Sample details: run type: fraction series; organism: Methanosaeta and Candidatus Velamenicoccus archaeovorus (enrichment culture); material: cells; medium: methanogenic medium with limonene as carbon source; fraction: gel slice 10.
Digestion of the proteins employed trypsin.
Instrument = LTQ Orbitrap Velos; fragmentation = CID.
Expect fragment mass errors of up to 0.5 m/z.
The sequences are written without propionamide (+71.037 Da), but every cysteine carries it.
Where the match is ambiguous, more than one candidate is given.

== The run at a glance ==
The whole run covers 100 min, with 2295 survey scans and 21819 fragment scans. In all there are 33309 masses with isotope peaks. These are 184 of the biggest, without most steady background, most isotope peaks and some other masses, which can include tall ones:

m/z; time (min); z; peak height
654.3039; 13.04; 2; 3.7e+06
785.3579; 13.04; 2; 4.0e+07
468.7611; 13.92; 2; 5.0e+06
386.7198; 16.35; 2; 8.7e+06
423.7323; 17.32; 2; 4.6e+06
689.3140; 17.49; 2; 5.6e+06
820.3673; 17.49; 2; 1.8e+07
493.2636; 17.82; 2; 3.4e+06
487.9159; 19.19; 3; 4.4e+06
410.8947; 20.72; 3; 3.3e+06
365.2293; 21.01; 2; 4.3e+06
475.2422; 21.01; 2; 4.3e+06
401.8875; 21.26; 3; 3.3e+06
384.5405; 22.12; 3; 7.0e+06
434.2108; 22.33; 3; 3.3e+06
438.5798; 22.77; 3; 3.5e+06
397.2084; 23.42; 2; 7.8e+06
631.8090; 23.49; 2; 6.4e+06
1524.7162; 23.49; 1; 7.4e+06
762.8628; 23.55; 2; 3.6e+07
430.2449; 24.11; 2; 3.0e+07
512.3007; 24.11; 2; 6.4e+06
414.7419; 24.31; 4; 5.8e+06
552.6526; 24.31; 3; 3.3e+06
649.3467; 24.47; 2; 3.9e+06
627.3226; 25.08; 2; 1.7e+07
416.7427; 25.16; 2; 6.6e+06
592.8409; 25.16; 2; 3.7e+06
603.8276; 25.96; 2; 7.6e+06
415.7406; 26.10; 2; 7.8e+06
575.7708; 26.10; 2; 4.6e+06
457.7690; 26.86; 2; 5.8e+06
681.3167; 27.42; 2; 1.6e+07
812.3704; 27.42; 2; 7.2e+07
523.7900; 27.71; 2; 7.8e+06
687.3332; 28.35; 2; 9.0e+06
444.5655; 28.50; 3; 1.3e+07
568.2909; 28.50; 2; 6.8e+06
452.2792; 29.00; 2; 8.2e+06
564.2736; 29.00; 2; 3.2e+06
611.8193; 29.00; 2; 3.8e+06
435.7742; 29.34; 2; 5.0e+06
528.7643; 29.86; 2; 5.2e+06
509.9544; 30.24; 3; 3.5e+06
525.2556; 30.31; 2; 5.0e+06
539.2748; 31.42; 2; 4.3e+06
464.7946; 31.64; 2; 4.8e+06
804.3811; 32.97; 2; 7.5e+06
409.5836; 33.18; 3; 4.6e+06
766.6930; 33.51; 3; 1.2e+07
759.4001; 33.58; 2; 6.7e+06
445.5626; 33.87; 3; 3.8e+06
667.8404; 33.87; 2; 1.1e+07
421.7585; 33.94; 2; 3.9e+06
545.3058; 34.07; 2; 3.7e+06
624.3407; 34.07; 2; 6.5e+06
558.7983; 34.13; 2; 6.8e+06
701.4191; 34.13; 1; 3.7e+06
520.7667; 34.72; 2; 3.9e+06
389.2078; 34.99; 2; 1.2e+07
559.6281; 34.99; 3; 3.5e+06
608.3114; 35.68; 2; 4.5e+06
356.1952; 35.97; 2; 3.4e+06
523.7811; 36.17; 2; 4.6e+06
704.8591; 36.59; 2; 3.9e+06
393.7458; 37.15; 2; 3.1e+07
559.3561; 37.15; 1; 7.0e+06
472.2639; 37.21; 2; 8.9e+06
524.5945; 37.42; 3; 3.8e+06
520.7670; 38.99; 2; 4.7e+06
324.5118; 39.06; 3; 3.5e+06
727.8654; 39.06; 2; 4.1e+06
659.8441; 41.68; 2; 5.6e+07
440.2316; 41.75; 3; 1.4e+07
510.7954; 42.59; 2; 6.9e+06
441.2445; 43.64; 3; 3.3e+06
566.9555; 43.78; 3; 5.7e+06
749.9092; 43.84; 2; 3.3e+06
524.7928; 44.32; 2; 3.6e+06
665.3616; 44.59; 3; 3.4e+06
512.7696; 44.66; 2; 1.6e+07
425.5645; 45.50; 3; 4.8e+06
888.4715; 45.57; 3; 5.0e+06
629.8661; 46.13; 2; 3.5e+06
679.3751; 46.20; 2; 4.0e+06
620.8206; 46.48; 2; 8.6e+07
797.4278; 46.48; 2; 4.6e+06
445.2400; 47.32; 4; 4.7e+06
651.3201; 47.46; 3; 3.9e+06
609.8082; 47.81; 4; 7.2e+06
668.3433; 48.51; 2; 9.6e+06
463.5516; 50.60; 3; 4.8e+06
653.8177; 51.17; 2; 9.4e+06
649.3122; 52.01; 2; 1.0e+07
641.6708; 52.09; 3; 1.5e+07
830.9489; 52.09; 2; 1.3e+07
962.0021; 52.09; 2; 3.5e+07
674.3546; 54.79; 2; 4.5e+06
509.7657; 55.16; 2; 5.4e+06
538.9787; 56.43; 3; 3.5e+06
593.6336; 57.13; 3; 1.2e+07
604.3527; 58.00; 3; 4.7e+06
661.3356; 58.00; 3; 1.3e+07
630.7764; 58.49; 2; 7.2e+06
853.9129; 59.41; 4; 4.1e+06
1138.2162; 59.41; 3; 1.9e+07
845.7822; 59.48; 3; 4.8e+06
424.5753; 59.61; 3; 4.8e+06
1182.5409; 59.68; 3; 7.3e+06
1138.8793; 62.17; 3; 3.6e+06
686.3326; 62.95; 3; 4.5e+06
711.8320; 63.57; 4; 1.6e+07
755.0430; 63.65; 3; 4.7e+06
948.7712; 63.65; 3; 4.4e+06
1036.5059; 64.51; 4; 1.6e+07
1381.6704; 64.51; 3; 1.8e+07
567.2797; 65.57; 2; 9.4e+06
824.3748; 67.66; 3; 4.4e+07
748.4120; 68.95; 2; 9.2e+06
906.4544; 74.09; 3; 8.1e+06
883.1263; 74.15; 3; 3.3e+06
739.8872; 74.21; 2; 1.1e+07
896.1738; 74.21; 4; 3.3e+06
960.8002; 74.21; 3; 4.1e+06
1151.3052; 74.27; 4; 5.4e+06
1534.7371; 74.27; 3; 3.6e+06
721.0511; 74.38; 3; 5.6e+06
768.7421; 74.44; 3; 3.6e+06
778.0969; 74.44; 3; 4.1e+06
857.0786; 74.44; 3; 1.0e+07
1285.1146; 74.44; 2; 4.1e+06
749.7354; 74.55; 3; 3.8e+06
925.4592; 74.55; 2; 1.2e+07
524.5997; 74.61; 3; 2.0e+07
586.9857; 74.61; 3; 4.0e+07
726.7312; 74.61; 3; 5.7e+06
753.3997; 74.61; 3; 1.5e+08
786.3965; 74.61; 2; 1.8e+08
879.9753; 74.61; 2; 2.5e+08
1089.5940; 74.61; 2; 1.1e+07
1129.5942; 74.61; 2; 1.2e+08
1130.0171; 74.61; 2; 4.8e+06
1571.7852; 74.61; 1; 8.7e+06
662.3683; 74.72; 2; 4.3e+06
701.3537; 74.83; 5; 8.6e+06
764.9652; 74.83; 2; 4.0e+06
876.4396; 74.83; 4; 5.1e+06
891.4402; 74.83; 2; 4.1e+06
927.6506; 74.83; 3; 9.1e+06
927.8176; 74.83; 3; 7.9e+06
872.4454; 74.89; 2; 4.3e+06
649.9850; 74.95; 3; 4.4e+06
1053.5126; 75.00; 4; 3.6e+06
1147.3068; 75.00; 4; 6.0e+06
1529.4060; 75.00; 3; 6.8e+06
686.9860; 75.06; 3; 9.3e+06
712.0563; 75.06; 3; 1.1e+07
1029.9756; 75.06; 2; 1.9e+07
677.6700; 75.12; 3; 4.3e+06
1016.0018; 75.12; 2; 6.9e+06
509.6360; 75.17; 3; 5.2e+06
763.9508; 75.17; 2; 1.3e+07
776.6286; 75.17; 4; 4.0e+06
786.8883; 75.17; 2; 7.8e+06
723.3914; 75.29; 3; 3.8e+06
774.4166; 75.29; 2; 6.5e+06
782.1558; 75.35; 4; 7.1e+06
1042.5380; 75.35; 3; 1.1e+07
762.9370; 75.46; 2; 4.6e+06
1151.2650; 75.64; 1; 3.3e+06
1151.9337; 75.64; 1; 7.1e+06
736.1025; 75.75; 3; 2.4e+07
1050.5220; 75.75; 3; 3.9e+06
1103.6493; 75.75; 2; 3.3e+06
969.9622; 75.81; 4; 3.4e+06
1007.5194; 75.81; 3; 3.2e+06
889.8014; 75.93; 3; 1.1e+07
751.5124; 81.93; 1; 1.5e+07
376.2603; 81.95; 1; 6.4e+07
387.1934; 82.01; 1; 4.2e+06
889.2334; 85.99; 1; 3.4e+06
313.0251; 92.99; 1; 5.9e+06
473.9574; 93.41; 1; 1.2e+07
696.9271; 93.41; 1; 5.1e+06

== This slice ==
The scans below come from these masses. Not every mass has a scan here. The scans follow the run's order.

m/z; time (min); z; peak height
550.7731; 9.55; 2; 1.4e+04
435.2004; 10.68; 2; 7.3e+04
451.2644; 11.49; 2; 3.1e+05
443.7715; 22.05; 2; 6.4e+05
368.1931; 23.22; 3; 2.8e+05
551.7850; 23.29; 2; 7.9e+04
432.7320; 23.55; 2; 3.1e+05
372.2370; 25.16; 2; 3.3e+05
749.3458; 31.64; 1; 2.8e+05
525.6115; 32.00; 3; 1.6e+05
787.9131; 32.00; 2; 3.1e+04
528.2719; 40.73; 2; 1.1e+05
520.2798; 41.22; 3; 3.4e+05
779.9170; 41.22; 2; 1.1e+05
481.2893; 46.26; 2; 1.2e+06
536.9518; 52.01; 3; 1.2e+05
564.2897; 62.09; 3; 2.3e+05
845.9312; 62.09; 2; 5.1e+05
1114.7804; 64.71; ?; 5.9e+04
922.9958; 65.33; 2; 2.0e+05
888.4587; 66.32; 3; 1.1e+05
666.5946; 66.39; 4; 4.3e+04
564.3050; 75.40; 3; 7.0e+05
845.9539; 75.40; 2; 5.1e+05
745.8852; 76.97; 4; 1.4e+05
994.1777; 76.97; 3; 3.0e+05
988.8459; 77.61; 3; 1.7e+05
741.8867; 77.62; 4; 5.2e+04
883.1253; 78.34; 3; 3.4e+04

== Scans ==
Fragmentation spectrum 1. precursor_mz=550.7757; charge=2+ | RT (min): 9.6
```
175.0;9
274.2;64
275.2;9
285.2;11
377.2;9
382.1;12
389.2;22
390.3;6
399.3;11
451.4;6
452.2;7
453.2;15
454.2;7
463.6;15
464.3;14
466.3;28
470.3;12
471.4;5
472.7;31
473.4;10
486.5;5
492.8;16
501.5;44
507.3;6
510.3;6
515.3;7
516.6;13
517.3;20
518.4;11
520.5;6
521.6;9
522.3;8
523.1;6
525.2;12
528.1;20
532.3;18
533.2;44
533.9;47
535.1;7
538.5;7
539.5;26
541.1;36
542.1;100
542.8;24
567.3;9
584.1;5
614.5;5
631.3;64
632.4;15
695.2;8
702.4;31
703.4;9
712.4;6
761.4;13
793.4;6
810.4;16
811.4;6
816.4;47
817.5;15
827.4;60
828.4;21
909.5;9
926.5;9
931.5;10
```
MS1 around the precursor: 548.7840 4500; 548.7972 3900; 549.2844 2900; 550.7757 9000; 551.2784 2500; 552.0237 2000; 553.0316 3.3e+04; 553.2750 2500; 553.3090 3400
Peptide: VGQNANQDVR
Confidence in the match: 99%
Runners-up: -
Marked peaks: 175.0 y1, 274.2 y2, 389.2 y3, 517.3 y4, 631.3 y5, 702.4 y6, 816.4 y7, 472.7 y8 2+, 501.5 y9 2+, 285.2 b3, 399.3 b4, 470.3 b5, 712.4 b7, 827.4 b8, 926.5 b9, 614.5 y5-NH3, 382.1 b4-NH3, 452.2 b5-H2O, 453.2 b5-NH3, 567.3 b6-NH3, 810.4 b8-NH3, 542.1 p-H2O 2+, 390.3 y3 iso1, 632.4 y5 iso1, 703.4 y6 iso1, 811.4 b8-NH3 iso1, 817.5 y7 iso1, 828.4 b8 iso1

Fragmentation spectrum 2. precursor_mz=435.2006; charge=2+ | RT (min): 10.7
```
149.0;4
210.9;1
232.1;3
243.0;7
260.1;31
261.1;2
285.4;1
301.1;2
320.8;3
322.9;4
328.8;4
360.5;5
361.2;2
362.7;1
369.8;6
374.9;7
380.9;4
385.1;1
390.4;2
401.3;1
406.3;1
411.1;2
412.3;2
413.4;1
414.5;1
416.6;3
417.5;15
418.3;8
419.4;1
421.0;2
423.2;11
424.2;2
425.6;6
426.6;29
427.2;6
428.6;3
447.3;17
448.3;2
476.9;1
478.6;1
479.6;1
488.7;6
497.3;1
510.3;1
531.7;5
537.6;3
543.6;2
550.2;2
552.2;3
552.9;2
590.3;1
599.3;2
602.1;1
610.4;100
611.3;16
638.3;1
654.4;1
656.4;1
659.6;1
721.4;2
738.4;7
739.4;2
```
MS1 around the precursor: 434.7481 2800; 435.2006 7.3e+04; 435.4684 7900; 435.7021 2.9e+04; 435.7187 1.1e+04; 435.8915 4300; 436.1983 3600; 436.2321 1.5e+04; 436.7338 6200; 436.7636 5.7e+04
Peptide: MQYSQGR
Confidence in the match: 99%
Runners-up: -
Marked peaks: 447.3 y4, 610.4 y5, 738.4 y6, 369.8 y6 2+, 260.1 b2, 423.2 b3, 243.0 b2-NH3, 426.6 p-H2O 2+, 424.2 b3 iso1, 448.3 y4 iso1, 611.3 y5 iso1, 739.4 y6 iso1

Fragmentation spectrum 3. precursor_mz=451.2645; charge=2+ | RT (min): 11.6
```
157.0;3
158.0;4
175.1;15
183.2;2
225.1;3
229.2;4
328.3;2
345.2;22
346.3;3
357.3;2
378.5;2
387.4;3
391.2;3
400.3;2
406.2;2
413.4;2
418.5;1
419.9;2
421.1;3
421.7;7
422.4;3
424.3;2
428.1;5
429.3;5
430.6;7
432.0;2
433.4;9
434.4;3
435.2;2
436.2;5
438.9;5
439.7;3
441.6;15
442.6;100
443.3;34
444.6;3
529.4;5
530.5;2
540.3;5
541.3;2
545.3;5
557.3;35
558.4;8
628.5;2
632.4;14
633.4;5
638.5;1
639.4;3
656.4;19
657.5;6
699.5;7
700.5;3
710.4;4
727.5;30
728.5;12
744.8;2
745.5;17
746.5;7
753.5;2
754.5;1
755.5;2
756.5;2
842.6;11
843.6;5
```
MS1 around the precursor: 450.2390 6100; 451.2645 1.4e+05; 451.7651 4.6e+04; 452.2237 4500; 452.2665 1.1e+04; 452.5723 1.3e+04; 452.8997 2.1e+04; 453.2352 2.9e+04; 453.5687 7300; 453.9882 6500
Peptide: RLSAEVAR
Confidence in the match: 99%
Runners-up: -
Marked peaks: 175.1 y1, 345.2 y3, 545.3 y5, 632.4 y6, 745.5 y7, 557.3 b5, 656.4 b6, 727.5 b7, 157.0 y1-H2O, 158.0 y1-NH3, 328.3 y3-NH3, 540.3 b5-NH3, 639.4 b6-NH3, 710.4 b7-NH3, 699.5 a7, 442.6 p-H2O 2+, 541.3 b5-NH3 iso1, 558.4 b5 iso1, 633.4 y6 iso1, 657.5 b6 iso1, 728.5 b7 iso1, 746.5 y7 iso1

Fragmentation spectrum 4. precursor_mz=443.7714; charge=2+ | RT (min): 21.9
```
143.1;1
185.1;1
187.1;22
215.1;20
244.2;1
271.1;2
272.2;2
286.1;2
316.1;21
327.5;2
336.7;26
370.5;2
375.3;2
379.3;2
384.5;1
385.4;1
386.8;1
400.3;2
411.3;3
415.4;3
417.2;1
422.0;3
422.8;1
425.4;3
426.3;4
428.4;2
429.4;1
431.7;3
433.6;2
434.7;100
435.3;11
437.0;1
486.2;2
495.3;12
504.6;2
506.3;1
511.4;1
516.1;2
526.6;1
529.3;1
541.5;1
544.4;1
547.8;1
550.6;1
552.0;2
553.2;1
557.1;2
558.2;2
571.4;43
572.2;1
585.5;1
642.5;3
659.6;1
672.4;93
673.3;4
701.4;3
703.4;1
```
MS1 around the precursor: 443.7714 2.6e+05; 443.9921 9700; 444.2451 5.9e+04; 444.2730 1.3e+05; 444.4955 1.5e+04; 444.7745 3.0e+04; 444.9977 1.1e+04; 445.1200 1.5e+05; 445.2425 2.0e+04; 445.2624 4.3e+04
Peptide: TITPVVTR
Confidence in the match: 30%
Runners-up: -
Marked peaks: 571.4 y5, 286.1 y5 2+, 672.4 y6, 336.7 y6 2+, 215.1 b2, 316.1 b3, 495.3 b5-NH3, 187.1 a2, 434.7 p-H2O 2+, 572.2 y5 iso1, 673.3 y6 iso1

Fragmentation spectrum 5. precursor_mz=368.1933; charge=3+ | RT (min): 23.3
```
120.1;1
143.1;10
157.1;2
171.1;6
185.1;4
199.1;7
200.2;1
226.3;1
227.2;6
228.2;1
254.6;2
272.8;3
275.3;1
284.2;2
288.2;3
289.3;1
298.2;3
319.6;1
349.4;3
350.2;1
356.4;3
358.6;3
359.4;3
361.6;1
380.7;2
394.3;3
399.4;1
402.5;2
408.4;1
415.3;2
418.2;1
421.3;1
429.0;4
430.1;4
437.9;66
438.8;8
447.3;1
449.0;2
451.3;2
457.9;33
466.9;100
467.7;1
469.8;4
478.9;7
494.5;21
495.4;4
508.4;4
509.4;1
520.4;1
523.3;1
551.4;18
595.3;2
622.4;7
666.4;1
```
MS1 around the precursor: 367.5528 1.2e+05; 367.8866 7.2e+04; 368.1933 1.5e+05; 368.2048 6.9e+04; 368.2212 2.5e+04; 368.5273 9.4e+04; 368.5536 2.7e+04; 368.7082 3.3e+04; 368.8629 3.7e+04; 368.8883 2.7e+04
Peptide: GLEHASGYIR
Confidence in the match: 99%
Runners-up: -
Marked peaks: 288.2 y2, 402.5 y7 2+, 466.9 y8 2+, 171.1 b2, 157.1 y1-H2O, 457.9 y8-H2O 2+, 143.1 a2

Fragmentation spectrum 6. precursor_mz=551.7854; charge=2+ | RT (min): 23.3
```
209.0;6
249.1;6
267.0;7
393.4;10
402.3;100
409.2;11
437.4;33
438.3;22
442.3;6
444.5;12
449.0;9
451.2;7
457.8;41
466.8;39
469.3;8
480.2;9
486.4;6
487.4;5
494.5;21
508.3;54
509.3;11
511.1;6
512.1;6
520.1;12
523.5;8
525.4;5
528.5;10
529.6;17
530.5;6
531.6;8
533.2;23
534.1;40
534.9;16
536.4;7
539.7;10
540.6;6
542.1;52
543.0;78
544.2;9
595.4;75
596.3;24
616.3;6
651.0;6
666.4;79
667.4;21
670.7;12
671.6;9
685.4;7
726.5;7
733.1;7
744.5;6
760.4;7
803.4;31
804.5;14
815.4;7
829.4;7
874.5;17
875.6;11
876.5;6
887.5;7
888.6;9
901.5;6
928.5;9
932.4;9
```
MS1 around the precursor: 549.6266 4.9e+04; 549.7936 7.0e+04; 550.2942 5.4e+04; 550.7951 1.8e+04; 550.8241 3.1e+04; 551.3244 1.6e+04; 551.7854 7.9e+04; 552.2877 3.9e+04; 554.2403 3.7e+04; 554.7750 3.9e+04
Peptide: GLEHASGYIR
Confidence in the match: 99%
Runners-up: -
Marked peaks: 451.2 y3, 595.4 y5, 666.4 y6, 803.4 y7, 402.3 y7 2+, 932.4 y8, 466.8 y8 2+, 523.5 y9 2+, 437.4 b4, 815.4 b8, 928.5 b9, 409.2 a4, 508.3 y4 or b5, 543.0 p-H2O 2+, 596.3 y5 iso1, 667.4 y6 iso1, 804.5 y7 iso1

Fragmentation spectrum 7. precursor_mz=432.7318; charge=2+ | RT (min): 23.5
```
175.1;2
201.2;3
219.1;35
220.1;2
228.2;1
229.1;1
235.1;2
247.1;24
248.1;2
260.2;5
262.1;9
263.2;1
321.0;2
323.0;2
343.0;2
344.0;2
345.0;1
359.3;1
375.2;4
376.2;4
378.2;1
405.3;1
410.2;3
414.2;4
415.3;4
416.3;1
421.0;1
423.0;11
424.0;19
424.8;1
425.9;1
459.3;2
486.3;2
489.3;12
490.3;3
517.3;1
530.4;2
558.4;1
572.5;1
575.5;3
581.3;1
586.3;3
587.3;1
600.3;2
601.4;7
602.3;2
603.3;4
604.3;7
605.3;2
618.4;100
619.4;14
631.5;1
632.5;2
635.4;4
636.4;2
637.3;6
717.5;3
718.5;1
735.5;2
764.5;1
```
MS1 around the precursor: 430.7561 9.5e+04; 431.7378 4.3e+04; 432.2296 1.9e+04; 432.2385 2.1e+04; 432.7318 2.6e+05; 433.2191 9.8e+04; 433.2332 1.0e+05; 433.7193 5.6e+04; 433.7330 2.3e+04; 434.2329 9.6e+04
Peptide: FVENISR
Confidence in the match: 99%
Runners-up: -
Marked peaks: 262.1 y2, 375.2 y3, 489.3 y4, 618.4 y5, 717.5 y6, 247.1 b2, 376.2 b3, 490.3 b4, 603.3 b5, 600.3 y5-H2O, 601.4 y5-NH3, 586.3 b5-NH3, 219.1 a2, 424.0 p-H2O 2+, 587.3 b5-NH3 iso1, 602.3 y5-NH3 iso1, 619.4 y5 iso1, 718.5 y6 iso1

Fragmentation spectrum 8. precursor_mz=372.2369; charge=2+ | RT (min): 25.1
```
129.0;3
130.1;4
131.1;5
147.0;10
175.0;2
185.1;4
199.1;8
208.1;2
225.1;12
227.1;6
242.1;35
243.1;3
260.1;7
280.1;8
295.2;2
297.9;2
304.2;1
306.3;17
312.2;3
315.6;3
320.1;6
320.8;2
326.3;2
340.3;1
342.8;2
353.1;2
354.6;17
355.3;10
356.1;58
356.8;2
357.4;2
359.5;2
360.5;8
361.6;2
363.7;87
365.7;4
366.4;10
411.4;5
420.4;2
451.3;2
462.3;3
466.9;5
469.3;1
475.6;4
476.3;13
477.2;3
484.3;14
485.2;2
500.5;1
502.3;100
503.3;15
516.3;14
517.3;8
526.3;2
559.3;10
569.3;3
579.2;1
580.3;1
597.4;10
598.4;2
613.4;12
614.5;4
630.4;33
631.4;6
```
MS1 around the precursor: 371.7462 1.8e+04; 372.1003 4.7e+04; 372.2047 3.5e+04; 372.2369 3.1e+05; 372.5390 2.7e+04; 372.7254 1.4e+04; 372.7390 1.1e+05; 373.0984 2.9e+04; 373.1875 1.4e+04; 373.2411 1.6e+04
Peptide: no peptide assigned

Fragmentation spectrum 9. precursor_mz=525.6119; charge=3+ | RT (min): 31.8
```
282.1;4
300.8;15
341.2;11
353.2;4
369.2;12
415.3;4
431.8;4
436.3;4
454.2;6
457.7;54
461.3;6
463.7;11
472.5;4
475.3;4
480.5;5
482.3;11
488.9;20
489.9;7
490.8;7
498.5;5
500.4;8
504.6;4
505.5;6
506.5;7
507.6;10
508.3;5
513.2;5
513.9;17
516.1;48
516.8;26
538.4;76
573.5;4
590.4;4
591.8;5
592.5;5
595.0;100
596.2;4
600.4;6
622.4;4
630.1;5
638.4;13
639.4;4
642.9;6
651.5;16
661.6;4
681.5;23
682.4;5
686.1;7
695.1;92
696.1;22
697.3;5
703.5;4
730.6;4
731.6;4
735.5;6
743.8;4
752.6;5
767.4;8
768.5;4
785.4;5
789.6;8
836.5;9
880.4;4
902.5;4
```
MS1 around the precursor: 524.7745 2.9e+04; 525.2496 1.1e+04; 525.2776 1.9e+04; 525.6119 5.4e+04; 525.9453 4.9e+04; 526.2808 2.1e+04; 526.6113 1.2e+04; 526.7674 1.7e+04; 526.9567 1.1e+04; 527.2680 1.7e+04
Peptide: ADSLIVM[+15.9949]NDPSLKR
Confidence in the match: 99%
Runners-up: -
Marked peaks: 600.4 y5, 300.8 y5 2+, 415.3 y7 2+, 488.9 y8 2+, 538.4 y9 2+, 595.0 y10 2+, 651.5 y11 2+, 695.1 y12 2+, 463.7 y12 3+, 369.2 b4-H2O, 482.3 b5-H2O

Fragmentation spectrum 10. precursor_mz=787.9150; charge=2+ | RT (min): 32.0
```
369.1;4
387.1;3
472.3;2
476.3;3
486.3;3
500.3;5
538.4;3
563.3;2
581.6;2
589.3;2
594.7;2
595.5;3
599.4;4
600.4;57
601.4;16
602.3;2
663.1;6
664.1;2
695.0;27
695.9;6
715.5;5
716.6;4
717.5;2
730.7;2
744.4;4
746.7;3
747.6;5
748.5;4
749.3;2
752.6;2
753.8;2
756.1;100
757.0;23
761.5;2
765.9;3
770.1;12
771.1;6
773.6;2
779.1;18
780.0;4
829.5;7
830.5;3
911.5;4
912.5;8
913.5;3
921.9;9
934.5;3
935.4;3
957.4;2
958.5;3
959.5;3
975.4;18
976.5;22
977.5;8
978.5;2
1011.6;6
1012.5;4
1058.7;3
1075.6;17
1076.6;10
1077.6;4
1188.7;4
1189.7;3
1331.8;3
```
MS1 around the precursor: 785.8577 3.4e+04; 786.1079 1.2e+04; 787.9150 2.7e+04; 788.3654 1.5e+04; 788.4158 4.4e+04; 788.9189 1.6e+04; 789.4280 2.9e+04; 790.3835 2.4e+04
Same neutral mass as scan 9, in a different charge state and at about the same time. The peaks in common include that scan's y5, y9 2+ and y12 2+.
Peptide: ADSLIVM[+15.9949]NDPSLKR
Confidence in the match: 99%
Runners-up: -
Marked peaks: 600.4 y5, 715.5 y6, 829.5 y7, 976.5 y8, 1075.6 y9, 538.4 y9 2+, 1188.7 y10, 695.0 y12 2+, 387.1 b4, 500.3 b5, 599.4 b6, 975.4 b9, 486.3 y4-NH3, 959.5 y8-NH3, 369.1 b4-H2O, 472.3 a5, 779.1 p-H2O 2+, 601.4 y5 iso1, 830.5 y7 iso1, 977.5 y8 iso1, 1076.6 y9 iso1, 1189.7 y10 iso1

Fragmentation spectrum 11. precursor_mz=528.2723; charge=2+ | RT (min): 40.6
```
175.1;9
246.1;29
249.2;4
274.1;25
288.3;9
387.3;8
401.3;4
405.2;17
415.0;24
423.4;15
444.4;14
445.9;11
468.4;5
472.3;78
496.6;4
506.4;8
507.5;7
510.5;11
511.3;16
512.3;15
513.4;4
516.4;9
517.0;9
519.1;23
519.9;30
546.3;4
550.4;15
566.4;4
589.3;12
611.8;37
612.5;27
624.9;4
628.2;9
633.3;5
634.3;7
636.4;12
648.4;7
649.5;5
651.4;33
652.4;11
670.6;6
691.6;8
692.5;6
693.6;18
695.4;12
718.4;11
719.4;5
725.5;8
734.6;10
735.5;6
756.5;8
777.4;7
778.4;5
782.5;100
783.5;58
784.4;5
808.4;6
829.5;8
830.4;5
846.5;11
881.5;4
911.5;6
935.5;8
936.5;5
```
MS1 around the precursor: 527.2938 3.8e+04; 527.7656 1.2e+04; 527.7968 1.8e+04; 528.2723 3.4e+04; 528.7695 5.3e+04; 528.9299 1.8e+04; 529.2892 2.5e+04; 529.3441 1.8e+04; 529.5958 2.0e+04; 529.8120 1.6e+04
Peptide: CVMTYVLR
Confidence in the match: 99%
Runners-up: -
Marked peaks: 175.1 y1, 288.3 y2, 387.3 y3, 550.4 y4, 651.4 y5, 782.5 y6, 274.1 b2, 405.2 b3, 633.3 y5-H2O, 634.3 y5-NH3, 246.1 a2, 652.4 y5 iso1, 783.5 y6 iso1

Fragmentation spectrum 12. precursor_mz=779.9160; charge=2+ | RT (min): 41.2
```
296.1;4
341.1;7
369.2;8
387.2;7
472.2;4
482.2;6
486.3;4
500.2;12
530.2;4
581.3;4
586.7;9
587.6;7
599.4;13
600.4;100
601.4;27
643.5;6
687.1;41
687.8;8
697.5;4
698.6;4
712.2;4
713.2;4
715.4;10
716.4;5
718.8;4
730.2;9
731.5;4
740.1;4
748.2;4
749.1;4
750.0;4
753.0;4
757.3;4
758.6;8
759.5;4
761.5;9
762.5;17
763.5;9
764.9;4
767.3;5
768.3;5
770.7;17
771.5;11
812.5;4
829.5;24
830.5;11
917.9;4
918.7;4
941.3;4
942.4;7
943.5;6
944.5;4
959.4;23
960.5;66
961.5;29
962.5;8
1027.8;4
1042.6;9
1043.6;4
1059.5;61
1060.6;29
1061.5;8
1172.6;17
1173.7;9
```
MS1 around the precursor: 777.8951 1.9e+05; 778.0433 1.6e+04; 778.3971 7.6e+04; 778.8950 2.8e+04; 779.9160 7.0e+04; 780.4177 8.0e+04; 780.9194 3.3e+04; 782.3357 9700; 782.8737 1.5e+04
Relative to scan 9, the neutral mass is about 16.00 Da lighter. Shared peaks include scan 9's y5. Shifted by that mass, divided by the ion's charge: scan 9's y9 2+ to 530.2, y10 2+ to 586.7, y12 2+ to 687.1.
Peptide: ADSLIVMNDPSLKR
Confidence in the match: 99%
Runners-up: -
Marked peaks: 600.4 y5, 715.4 y6, 829.5 y7, 960.5 y8, 1059.5 y9, 530.2 y9 2+, 1172.6 y10, 586.7 y10 2+, 687.1 y12 2+, 387.2 b4, 500.2 b5, 599.4 b6, 730.2 b7, 959.4 b9, 486.3 y4-NH3, 812.5 y7-NH3, 1042.6 y9-NH3, 369.2 b4-H2O, 482.2 b5-H2O, 581.3 b6-H2O, 472.2 a5, 770.7 p-H2O 2+, 601.4 y5 iso1, 716.4 y6 iso1, 830.5 y7 iso1, 961.5 y8 iso1, 1043.6 y9-NH3 iso1, 1060.6 y9 iso1, 1173.7 y10 iso1

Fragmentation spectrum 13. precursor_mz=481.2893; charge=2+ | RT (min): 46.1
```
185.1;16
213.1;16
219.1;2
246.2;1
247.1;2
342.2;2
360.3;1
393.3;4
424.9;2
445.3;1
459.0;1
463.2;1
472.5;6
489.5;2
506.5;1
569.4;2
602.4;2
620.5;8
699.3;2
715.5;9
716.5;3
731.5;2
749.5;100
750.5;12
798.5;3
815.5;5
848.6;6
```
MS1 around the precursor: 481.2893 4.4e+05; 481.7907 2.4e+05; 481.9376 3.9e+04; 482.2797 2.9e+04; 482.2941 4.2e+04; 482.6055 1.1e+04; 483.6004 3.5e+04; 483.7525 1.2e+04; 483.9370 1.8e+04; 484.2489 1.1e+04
Peptide: LVENLFVK
Confidence in the match: 99%
Runners-up: -
Marked peaks: 246.2 y2, 393.3 y3, 620.5 y5, 749.5 y6, 848.6 y7, 213.1 b2, 342.2 b3, 569.4 b5, 716.5 b6, 815.5 b7, 489.5 y4-NH3, 602.4 y5-H2O, 798.5 b7-NH3, 185.1 a2, 472.5 p-H2O 2+, 750.5 y6 iso1

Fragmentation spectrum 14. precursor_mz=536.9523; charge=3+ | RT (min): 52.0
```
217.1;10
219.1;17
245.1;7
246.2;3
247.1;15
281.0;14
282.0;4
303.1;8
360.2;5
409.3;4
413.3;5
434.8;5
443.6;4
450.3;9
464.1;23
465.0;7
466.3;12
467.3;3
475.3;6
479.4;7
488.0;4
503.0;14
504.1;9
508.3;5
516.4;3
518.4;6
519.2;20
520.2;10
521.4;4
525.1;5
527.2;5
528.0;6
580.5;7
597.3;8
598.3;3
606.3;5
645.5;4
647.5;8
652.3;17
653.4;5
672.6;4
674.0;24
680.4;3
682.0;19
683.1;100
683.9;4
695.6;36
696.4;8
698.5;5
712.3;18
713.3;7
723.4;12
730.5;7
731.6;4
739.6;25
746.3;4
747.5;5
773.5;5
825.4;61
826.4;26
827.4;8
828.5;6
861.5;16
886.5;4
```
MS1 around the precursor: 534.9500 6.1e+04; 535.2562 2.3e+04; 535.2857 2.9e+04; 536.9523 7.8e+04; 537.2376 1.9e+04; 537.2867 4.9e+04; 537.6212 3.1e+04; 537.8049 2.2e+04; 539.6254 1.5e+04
Peptide: MLADKITIADSFGAR
Confidence in the match: 99%
Runners-up: -
Marked peaks: 303.1 y3, 450.3 y4, 652.3 y6, 723.4 y7, 647.5 y12 2+, 683.1 y13 2+, 739.6 y14 2+, 245.1 b2, 773.5 b7, 886.5 b8, 479.4 b9 2+, 580.5 b11 2+, 519.2 y5-H2O, 217.1 a2, 653.4 y6 iso1

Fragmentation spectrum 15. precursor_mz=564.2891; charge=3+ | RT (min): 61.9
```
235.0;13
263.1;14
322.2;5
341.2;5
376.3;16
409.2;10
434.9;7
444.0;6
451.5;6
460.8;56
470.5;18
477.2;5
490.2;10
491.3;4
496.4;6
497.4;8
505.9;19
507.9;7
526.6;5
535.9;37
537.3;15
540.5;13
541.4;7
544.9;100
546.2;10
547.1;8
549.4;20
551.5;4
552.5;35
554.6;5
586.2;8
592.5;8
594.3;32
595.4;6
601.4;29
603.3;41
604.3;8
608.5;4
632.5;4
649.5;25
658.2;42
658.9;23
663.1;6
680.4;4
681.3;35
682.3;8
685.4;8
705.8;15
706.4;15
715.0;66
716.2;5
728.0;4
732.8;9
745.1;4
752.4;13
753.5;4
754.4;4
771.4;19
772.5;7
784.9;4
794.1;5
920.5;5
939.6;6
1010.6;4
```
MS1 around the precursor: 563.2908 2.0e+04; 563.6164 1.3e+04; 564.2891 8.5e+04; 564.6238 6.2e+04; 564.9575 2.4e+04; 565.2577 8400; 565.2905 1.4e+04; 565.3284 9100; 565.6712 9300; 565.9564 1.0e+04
Peptide: DFLNLPAPAASGQSFR
Confidence in the match: 99%
Runners-up: -
Marked peaks: 322.2 y2, 409.2 y3, 537.3 y4, 594.3 y5, 681.3 y6, 341.2 y6 2+, 752.4 y7, 920.5 y9, 460.8 y9 2+, 496.4 y10 2+, 544.9 y11 2+, 601.4 y12 2+, 658.2 y13 2+, 715.0 y14 2+, 263.1 b2, 490.2 b4, 603.3 b5, 771.4 b7, 434.9 b8 2+, 939.6 b9, 470.5 b9 2+, 1010.6 b10, 505.9 b10 2+, 549.4 b11 2+, 685.4 b14 2+, 535.9 y11-H2O 2+, 592.5 y12-H2O 2+, 649.5 y13-H2O 2+, 586.2 b5-NH3, 754.4 b7-NH3, 540.5 b11-H2O 2+, 235.0 a2, 491.3 b4 iso1, 595.4 y5 iso1, 604.3 b5 iso1, 772.5 b7 iso1

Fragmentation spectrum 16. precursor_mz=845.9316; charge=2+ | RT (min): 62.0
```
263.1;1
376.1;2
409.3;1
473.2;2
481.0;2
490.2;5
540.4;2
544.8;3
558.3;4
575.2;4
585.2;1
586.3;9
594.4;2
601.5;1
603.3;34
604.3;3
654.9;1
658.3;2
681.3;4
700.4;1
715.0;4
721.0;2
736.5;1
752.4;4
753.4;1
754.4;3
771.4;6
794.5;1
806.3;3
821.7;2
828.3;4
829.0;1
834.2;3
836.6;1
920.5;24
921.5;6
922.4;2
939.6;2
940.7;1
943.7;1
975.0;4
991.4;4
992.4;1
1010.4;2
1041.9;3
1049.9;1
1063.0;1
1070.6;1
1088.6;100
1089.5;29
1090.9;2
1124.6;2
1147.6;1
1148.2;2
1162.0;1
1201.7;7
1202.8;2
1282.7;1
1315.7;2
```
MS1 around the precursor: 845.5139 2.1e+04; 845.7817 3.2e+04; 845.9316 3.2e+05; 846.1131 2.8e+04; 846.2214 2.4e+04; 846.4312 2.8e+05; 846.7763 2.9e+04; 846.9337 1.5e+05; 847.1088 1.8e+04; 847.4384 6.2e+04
Same neutral mass as scan 15, at another charge and at about the same time. Recurring here: scan 15's b5, b7, b9, y6, y7, y9, y11 2+ and y14 2+.
Peptide: DFLNLPAPAASGQSFR
Confidence in the match: 99%
Runners-up: -
Marked peaks: 681.3 y6, 752.4 y7, 920.5 y9, 991.4 y10, 1088.6 y11, 544.8 y11 2+, 1201.7 y12, 715.0 y14 2+, 490.2 b4, 603.3 b5, 771.4 b7, 939.6 b9, 1282.7 b13, 806.3 y8-NH3, 586.3 b5-NH3, 754.4 b7-NH3, 575.2 a5, 604.3 b5 iso1, 940.7 b9 iso1, 992.4 y10 iso1, 1089.5 y11 iso1, 1202.8 y12 iso1

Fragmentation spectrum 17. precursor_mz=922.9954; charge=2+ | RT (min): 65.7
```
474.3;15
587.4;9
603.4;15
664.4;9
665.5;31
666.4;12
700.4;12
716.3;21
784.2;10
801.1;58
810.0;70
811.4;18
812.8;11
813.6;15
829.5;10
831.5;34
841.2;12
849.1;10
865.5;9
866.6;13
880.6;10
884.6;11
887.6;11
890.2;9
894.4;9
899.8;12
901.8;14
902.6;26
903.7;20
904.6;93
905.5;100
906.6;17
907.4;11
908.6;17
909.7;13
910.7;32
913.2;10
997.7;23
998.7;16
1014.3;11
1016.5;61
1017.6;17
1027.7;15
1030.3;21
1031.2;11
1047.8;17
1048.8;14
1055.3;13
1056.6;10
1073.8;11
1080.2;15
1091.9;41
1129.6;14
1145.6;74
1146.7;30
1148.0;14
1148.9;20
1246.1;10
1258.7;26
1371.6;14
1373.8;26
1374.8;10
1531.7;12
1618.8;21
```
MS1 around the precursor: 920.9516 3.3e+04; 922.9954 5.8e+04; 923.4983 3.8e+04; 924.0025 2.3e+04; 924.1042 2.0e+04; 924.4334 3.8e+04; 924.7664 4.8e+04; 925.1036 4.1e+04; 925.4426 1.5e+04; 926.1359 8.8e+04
Peptide: unknown

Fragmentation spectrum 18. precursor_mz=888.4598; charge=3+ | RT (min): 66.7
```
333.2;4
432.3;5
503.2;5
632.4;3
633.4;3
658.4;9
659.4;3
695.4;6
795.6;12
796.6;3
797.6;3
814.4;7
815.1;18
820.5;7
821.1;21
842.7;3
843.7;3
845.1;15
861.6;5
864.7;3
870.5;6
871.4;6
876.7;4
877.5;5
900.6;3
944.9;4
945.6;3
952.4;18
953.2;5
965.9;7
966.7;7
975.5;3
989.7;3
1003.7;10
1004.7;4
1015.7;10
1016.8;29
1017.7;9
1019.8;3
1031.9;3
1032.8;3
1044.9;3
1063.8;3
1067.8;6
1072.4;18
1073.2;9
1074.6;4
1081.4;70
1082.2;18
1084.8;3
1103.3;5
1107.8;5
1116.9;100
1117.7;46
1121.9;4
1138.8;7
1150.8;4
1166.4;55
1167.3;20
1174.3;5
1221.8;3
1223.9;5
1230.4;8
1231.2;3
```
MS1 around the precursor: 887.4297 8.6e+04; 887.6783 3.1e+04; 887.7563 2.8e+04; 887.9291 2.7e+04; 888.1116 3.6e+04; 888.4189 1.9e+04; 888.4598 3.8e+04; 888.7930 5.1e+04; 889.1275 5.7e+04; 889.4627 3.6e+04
Peptide: GFQVAEEDVVTVM[+15.9949]LEDKVGAAAAVAK
Confidence in the match: 99%
Runners-up: -
Marked peaks: 658.4 y8, 695.4 y14 2+, 795.6 y16 2+, 845.1 y17 2+, 952.4 y19 2+, 1016.8 y20 2+, 1081.4 y21 2+, 1116.9 y22 2+, 1166.4 y23 2+, 1230.4 y24 2+, 333.2 b3, 432.3 b4, 503.2 b5, 632.4 b6, 975.5 b9, 1074.6 b10, 1003.7 b18 2+, 1138.8 b22 2+, 1174.3 b23 2+, 1072.4 y21-H2O 2+ or y21-NH3 2+, 659.4 y8 iso1

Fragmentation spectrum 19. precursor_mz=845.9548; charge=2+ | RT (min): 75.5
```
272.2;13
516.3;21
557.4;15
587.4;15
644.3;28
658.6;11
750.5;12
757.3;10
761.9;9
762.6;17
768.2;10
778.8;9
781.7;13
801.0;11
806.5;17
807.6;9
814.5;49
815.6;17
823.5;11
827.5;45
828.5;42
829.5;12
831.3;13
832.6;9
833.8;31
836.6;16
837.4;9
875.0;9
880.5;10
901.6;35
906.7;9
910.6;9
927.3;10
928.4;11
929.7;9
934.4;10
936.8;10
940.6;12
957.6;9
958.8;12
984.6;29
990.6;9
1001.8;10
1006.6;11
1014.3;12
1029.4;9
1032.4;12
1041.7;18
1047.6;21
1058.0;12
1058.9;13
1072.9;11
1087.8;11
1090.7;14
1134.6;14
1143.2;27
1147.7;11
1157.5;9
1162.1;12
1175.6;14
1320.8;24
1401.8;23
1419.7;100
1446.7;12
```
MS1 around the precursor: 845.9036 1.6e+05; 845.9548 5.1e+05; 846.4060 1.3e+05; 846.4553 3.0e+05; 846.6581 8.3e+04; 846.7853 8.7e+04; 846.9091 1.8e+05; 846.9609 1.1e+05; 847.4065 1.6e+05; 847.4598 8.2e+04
Peptide: VSFTELLSGLSDAVPR
Confidence in the match: 99%
Runners-up: -
Marked peaks: 272.2 y2, 557.4 y5, 644.3 y6, 814.5 y8, 901.6 y9, 934.4 b9, 1047.6 b10, 1134.6 b11, 1320.8 b13, 1419.7 b14, 1401.8 b14-H2O, 815.6 y8 iso1

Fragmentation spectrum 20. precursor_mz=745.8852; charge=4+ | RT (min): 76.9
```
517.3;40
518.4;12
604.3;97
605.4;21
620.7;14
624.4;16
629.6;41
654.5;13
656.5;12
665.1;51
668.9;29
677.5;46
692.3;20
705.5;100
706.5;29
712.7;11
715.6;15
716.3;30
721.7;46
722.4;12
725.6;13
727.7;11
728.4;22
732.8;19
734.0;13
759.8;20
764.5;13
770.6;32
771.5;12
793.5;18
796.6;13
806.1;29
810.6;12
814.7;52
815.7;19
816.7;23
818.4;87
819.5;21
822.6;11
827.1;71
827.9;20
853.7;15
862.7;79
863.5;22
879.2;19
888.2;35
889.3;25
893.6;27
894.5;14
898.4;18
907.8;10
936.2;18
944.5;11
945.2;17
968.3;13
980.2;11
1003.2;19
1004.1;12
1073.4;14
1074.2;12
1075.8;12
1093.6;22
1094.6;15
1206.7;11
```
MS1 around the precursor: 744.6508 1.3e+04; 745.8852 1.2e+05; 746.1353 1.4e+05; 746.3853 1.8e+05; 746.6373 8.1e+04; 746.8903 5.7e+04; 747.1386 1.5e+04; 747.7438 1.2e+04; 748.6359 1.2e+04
Peptide: IFSSTDLESLLM[+15.9949]GELAPLASAITSDINR
Confidence in the match: 99%
Runners-up: -
Marked peaks: 517.3 y4, 604.3 y5, 705.5 y6, 818.4 y7, 629.6 y12 2+, 665.1 y13 2+, 721.7 y14 2+, 814.7 y16 2+, 888.2 y17 2+, 944.5 y18 2+, 764.5 b7, 893.6 b8, 1093.6 b10, 1206.7 b11, 770.6 b14 2+, 827.1 b15 2+, 862.7 b16 2+, 1003.2 b19 2+, 518.4 y4 iso1, 605.4 y5 iso1, 706.5 y6 iso1, 819.5 y7 iso1, 894.5 b8 iso1, 1094.6 b10 iso1

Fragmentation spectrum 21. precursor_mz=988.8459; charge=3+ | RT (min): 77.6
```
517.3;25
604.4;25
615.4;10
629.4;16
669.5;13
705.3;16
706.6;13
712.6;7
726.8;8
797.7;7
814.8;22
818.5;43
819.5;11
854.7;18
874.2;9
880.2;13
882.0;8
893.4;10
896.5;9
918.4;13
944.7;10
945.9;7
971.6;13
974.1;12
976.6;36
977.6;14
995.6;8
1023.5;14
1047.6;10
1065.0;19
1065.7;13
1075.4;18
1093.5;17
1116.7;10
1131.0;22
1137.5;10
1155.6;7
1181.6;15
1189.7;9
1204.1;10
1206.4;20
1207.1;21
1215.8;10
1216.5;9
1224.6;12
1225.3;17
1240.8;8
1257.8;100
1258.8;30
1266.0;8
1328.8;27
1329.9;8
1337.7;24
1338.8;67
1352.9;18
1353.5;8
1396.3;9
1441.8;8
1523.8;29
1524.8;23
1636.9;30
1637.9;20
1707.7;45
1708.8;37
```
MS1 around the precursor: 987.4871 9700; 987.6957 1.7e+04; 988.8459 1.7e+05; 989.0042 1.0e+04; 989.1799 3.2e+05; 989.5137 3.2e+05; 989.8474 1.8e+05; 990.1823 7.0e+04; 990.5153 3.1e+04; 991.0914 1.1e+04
Relative to scan 20, the neutral mass is about 16.00 Da lighter. Shared peaks include scan 20's b8, b10, y4, y5, y6, y7, y12 2+ and y16 2+. Shifted by that mass, divided by the ion's charge: scan 20's b16 2+ to 854.7, y17 2+ to 880.2.
Peptide: IFSSTDLESLLMGELAPLASAITSDINR
Confidence in the match: 99%
Runners-up: -
Marked peaks: 517.3 y4, 604.4 y5, 705.3 y6, 818.5 y7, 976.6 y9, 1047.6 y10, 1257.8 y12, 629.4 y12 2+, 1328.8 y13, 1441.8 y14, 814.8 y16 2+, 880.2 y17 2+, 1266.0 y24 2+, 1352.9 y26 2+, 893.4 b8, 1093.5 b10, 1337.7 b12, 1523.8 b14, 1636.9 b15, 1707.7 b16, 854.7 b16 2+, 1131.0 b22 2+, 1224.6 b24 2+, 1338.8 b26 2+, 1240.8 y12-NH3, 712.6 y14-H2O 2+, 1206.4 y23-H2O 2+, 819.5 y7 iso1, 977.6 y9 iso1, 1258.8 y12 iso1, 1524.8 b14 iso1, 1637.9 b15 iso1, 1708.8 b16 iso1

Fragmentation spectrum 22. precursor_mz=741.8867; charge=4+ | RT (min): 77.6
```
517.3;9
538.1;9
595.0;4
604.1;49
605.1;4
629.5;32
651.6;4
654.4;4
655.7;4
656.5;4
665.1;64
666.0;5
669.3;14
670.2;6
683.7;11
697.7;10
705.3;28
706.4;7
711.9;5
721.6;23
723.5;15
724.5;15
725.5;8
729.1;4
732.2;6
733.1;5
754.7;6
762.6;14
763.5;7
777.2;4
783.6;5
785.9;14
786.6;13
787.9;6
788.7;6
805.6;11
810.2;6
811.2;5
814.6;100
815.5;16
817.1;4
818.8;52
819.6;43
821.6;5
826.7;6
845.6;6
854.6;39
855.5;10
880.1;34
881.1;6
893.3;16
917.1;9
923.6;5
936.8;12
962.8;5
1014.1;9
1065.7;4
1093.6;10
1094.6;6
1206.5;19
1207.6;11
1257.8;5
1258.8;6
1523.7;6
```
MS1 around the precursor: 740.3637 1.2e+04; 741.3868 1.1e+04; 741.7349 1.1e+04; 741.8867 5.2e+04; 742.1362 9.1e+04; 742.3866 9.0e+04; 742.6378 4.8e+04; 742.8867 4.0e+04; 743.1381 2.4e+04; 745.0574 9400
The same neutral mass as scan 21, in a different charge state and at about the same time. Shared peaks include scan 21's b16 2+, y4, y5, y6, y12, y12 2+, y16 2+ and y17 2+.
Peptide: IFSSTDLESLLMGELAPLASAITSDINR
Confidence in the match: 90%
Runners-up: -
Marked peaks: 517.3 y4, 604.1 y5, 705.3 y6, 1257.8 y12, 629.5 y12 2+, 665.1 y13 2+, 721.6 y14 2+, 785.9 y15 2+, 814.6 y16 2+, 880.1 y17 2+, 936.8 y18 2+, 893.3 b8, 1093.6 b10, 1206.5 b11, 669.3 b12 2+, 1523.7 b14, 762.6 b14 2+, 818.8 b15 2+, 854.6 b16 2+, 805.6 y16-H2O 2+, 605.1 y5 iso1, 706.4 y6 iso1, 1094.6 b10 iso1, 1207.6 b11 iso1

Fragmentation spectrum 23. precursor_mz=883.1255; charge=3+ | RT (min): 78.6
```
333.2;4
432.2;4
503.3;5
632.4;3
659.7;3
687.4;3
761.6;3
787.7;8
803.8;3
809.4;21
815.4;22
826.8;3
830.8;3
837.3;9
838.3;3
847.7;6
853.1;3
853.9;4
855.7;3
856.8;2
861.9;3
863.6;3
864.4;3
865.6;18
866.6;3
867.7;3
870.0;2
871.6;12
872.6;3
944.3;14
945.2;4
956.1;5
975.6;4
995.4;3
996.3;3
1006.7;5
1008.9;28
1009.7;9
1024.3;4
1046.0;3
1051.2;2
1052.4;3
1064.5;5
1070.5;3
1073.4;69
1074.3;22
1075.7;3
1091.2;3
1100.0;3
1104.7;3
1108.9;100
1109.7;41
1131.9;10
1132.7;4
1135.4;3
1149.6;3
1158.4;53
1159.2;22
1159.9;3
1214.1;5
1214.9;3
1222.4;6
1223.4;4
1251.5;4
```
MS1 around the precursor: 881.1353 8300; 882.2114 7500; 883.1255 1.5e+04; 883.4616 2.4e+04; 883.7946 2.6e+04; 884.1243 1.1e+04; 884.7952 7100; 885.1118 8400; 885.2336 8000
Against scan 18, the neutral mass is about 16.00 Da lighter. Recurring here: that scan's b3, b4, b5, b6 and b9. Moved by the same mass, divided by the ion's charge: that scan's y14 2+ to 687.4, y16 2+ to 787.7, y17 2+ to 837.3, y19 2+ to 944.3, y20 2+ to 1008.9.
Peptide: GFQVAEEDVVTVMLEDKVGAAAAVAK
Confidence in the match: 90%
Runners-up: -
Marked peaks: 687.4 y14 2+, 787.7 y16 2+, 837.3 y17 2+, 944.3 y19 2+, 1008.9 y20 2+, 1073.4 y21 2+, 1108.9 y22 2+, 1158.4 y23 2+, 333.2 b3, 432.2 b4, 503.3 b5, 632.4 b6, 975.6 b9, 815.4 y24 3+ or b15-H2O 2+

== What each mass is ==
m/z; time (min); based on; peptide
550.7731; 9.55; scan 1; VGQNANQDVR
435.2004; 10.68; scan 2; MQYSQGR
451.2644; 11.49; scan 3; RLSAEVAR
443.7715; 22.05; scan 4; TITPVVTR (only a guess)
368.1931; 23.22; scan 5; GLEHASGYIR
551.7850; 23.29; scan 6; GLEHASGYIR
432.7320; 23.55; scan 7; FVENISR
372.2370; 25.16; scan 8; unknown
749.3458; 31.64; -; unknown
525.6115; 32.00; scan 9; ADSLIVM[+15.9949]NDPSLKR
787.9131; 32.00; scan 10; ADSLIVM[+15.9949]NDPSLKR
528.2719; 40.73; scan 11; CVMTYVLR
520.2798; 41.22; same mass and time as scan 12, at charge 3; ADSLIVMNDPSLKR
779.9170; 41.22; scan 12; ADSLIVMNDPSLKR
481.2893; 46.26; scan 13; LVENLFVK
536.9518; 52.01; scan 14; MLADKITIADSFGAR
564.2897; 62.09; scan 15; DFLNLPAPAASGQSFR
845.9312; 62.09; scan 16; DFLNLPAPAASGQSFR
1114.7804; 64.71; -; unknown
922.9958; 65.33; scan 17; unknown
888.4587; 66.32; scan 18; GFQVAEEDVVTVM[+15.9949]LEDKVGAAAAVAK
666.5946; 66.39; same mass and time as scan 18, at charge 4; GFQVAEEDVVTVM[+15.9949]LEDKVGAAAAVAK
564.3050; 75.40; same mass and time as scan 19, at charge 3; VSFTELLSGLSDAVPR
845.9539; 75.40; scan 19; VSFTELLSGLSDAVPR
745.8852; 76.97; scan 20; IFSSTDLESLLM[+15.9949]GELAPLASAITSDINR
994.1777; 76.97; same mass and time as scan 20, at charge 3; IFSSTDLESLLM[+15.9949]GELAPLASAITSDINR
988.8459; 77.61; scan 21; IFSSTDLESLLMGELAPLASAITSDINR
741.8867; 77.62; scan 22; IFSSTDLESLLMGELAPLASAITSDINR
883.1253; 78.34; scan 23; GFQVAEEDVVTVMLEDKVGAAAAVAK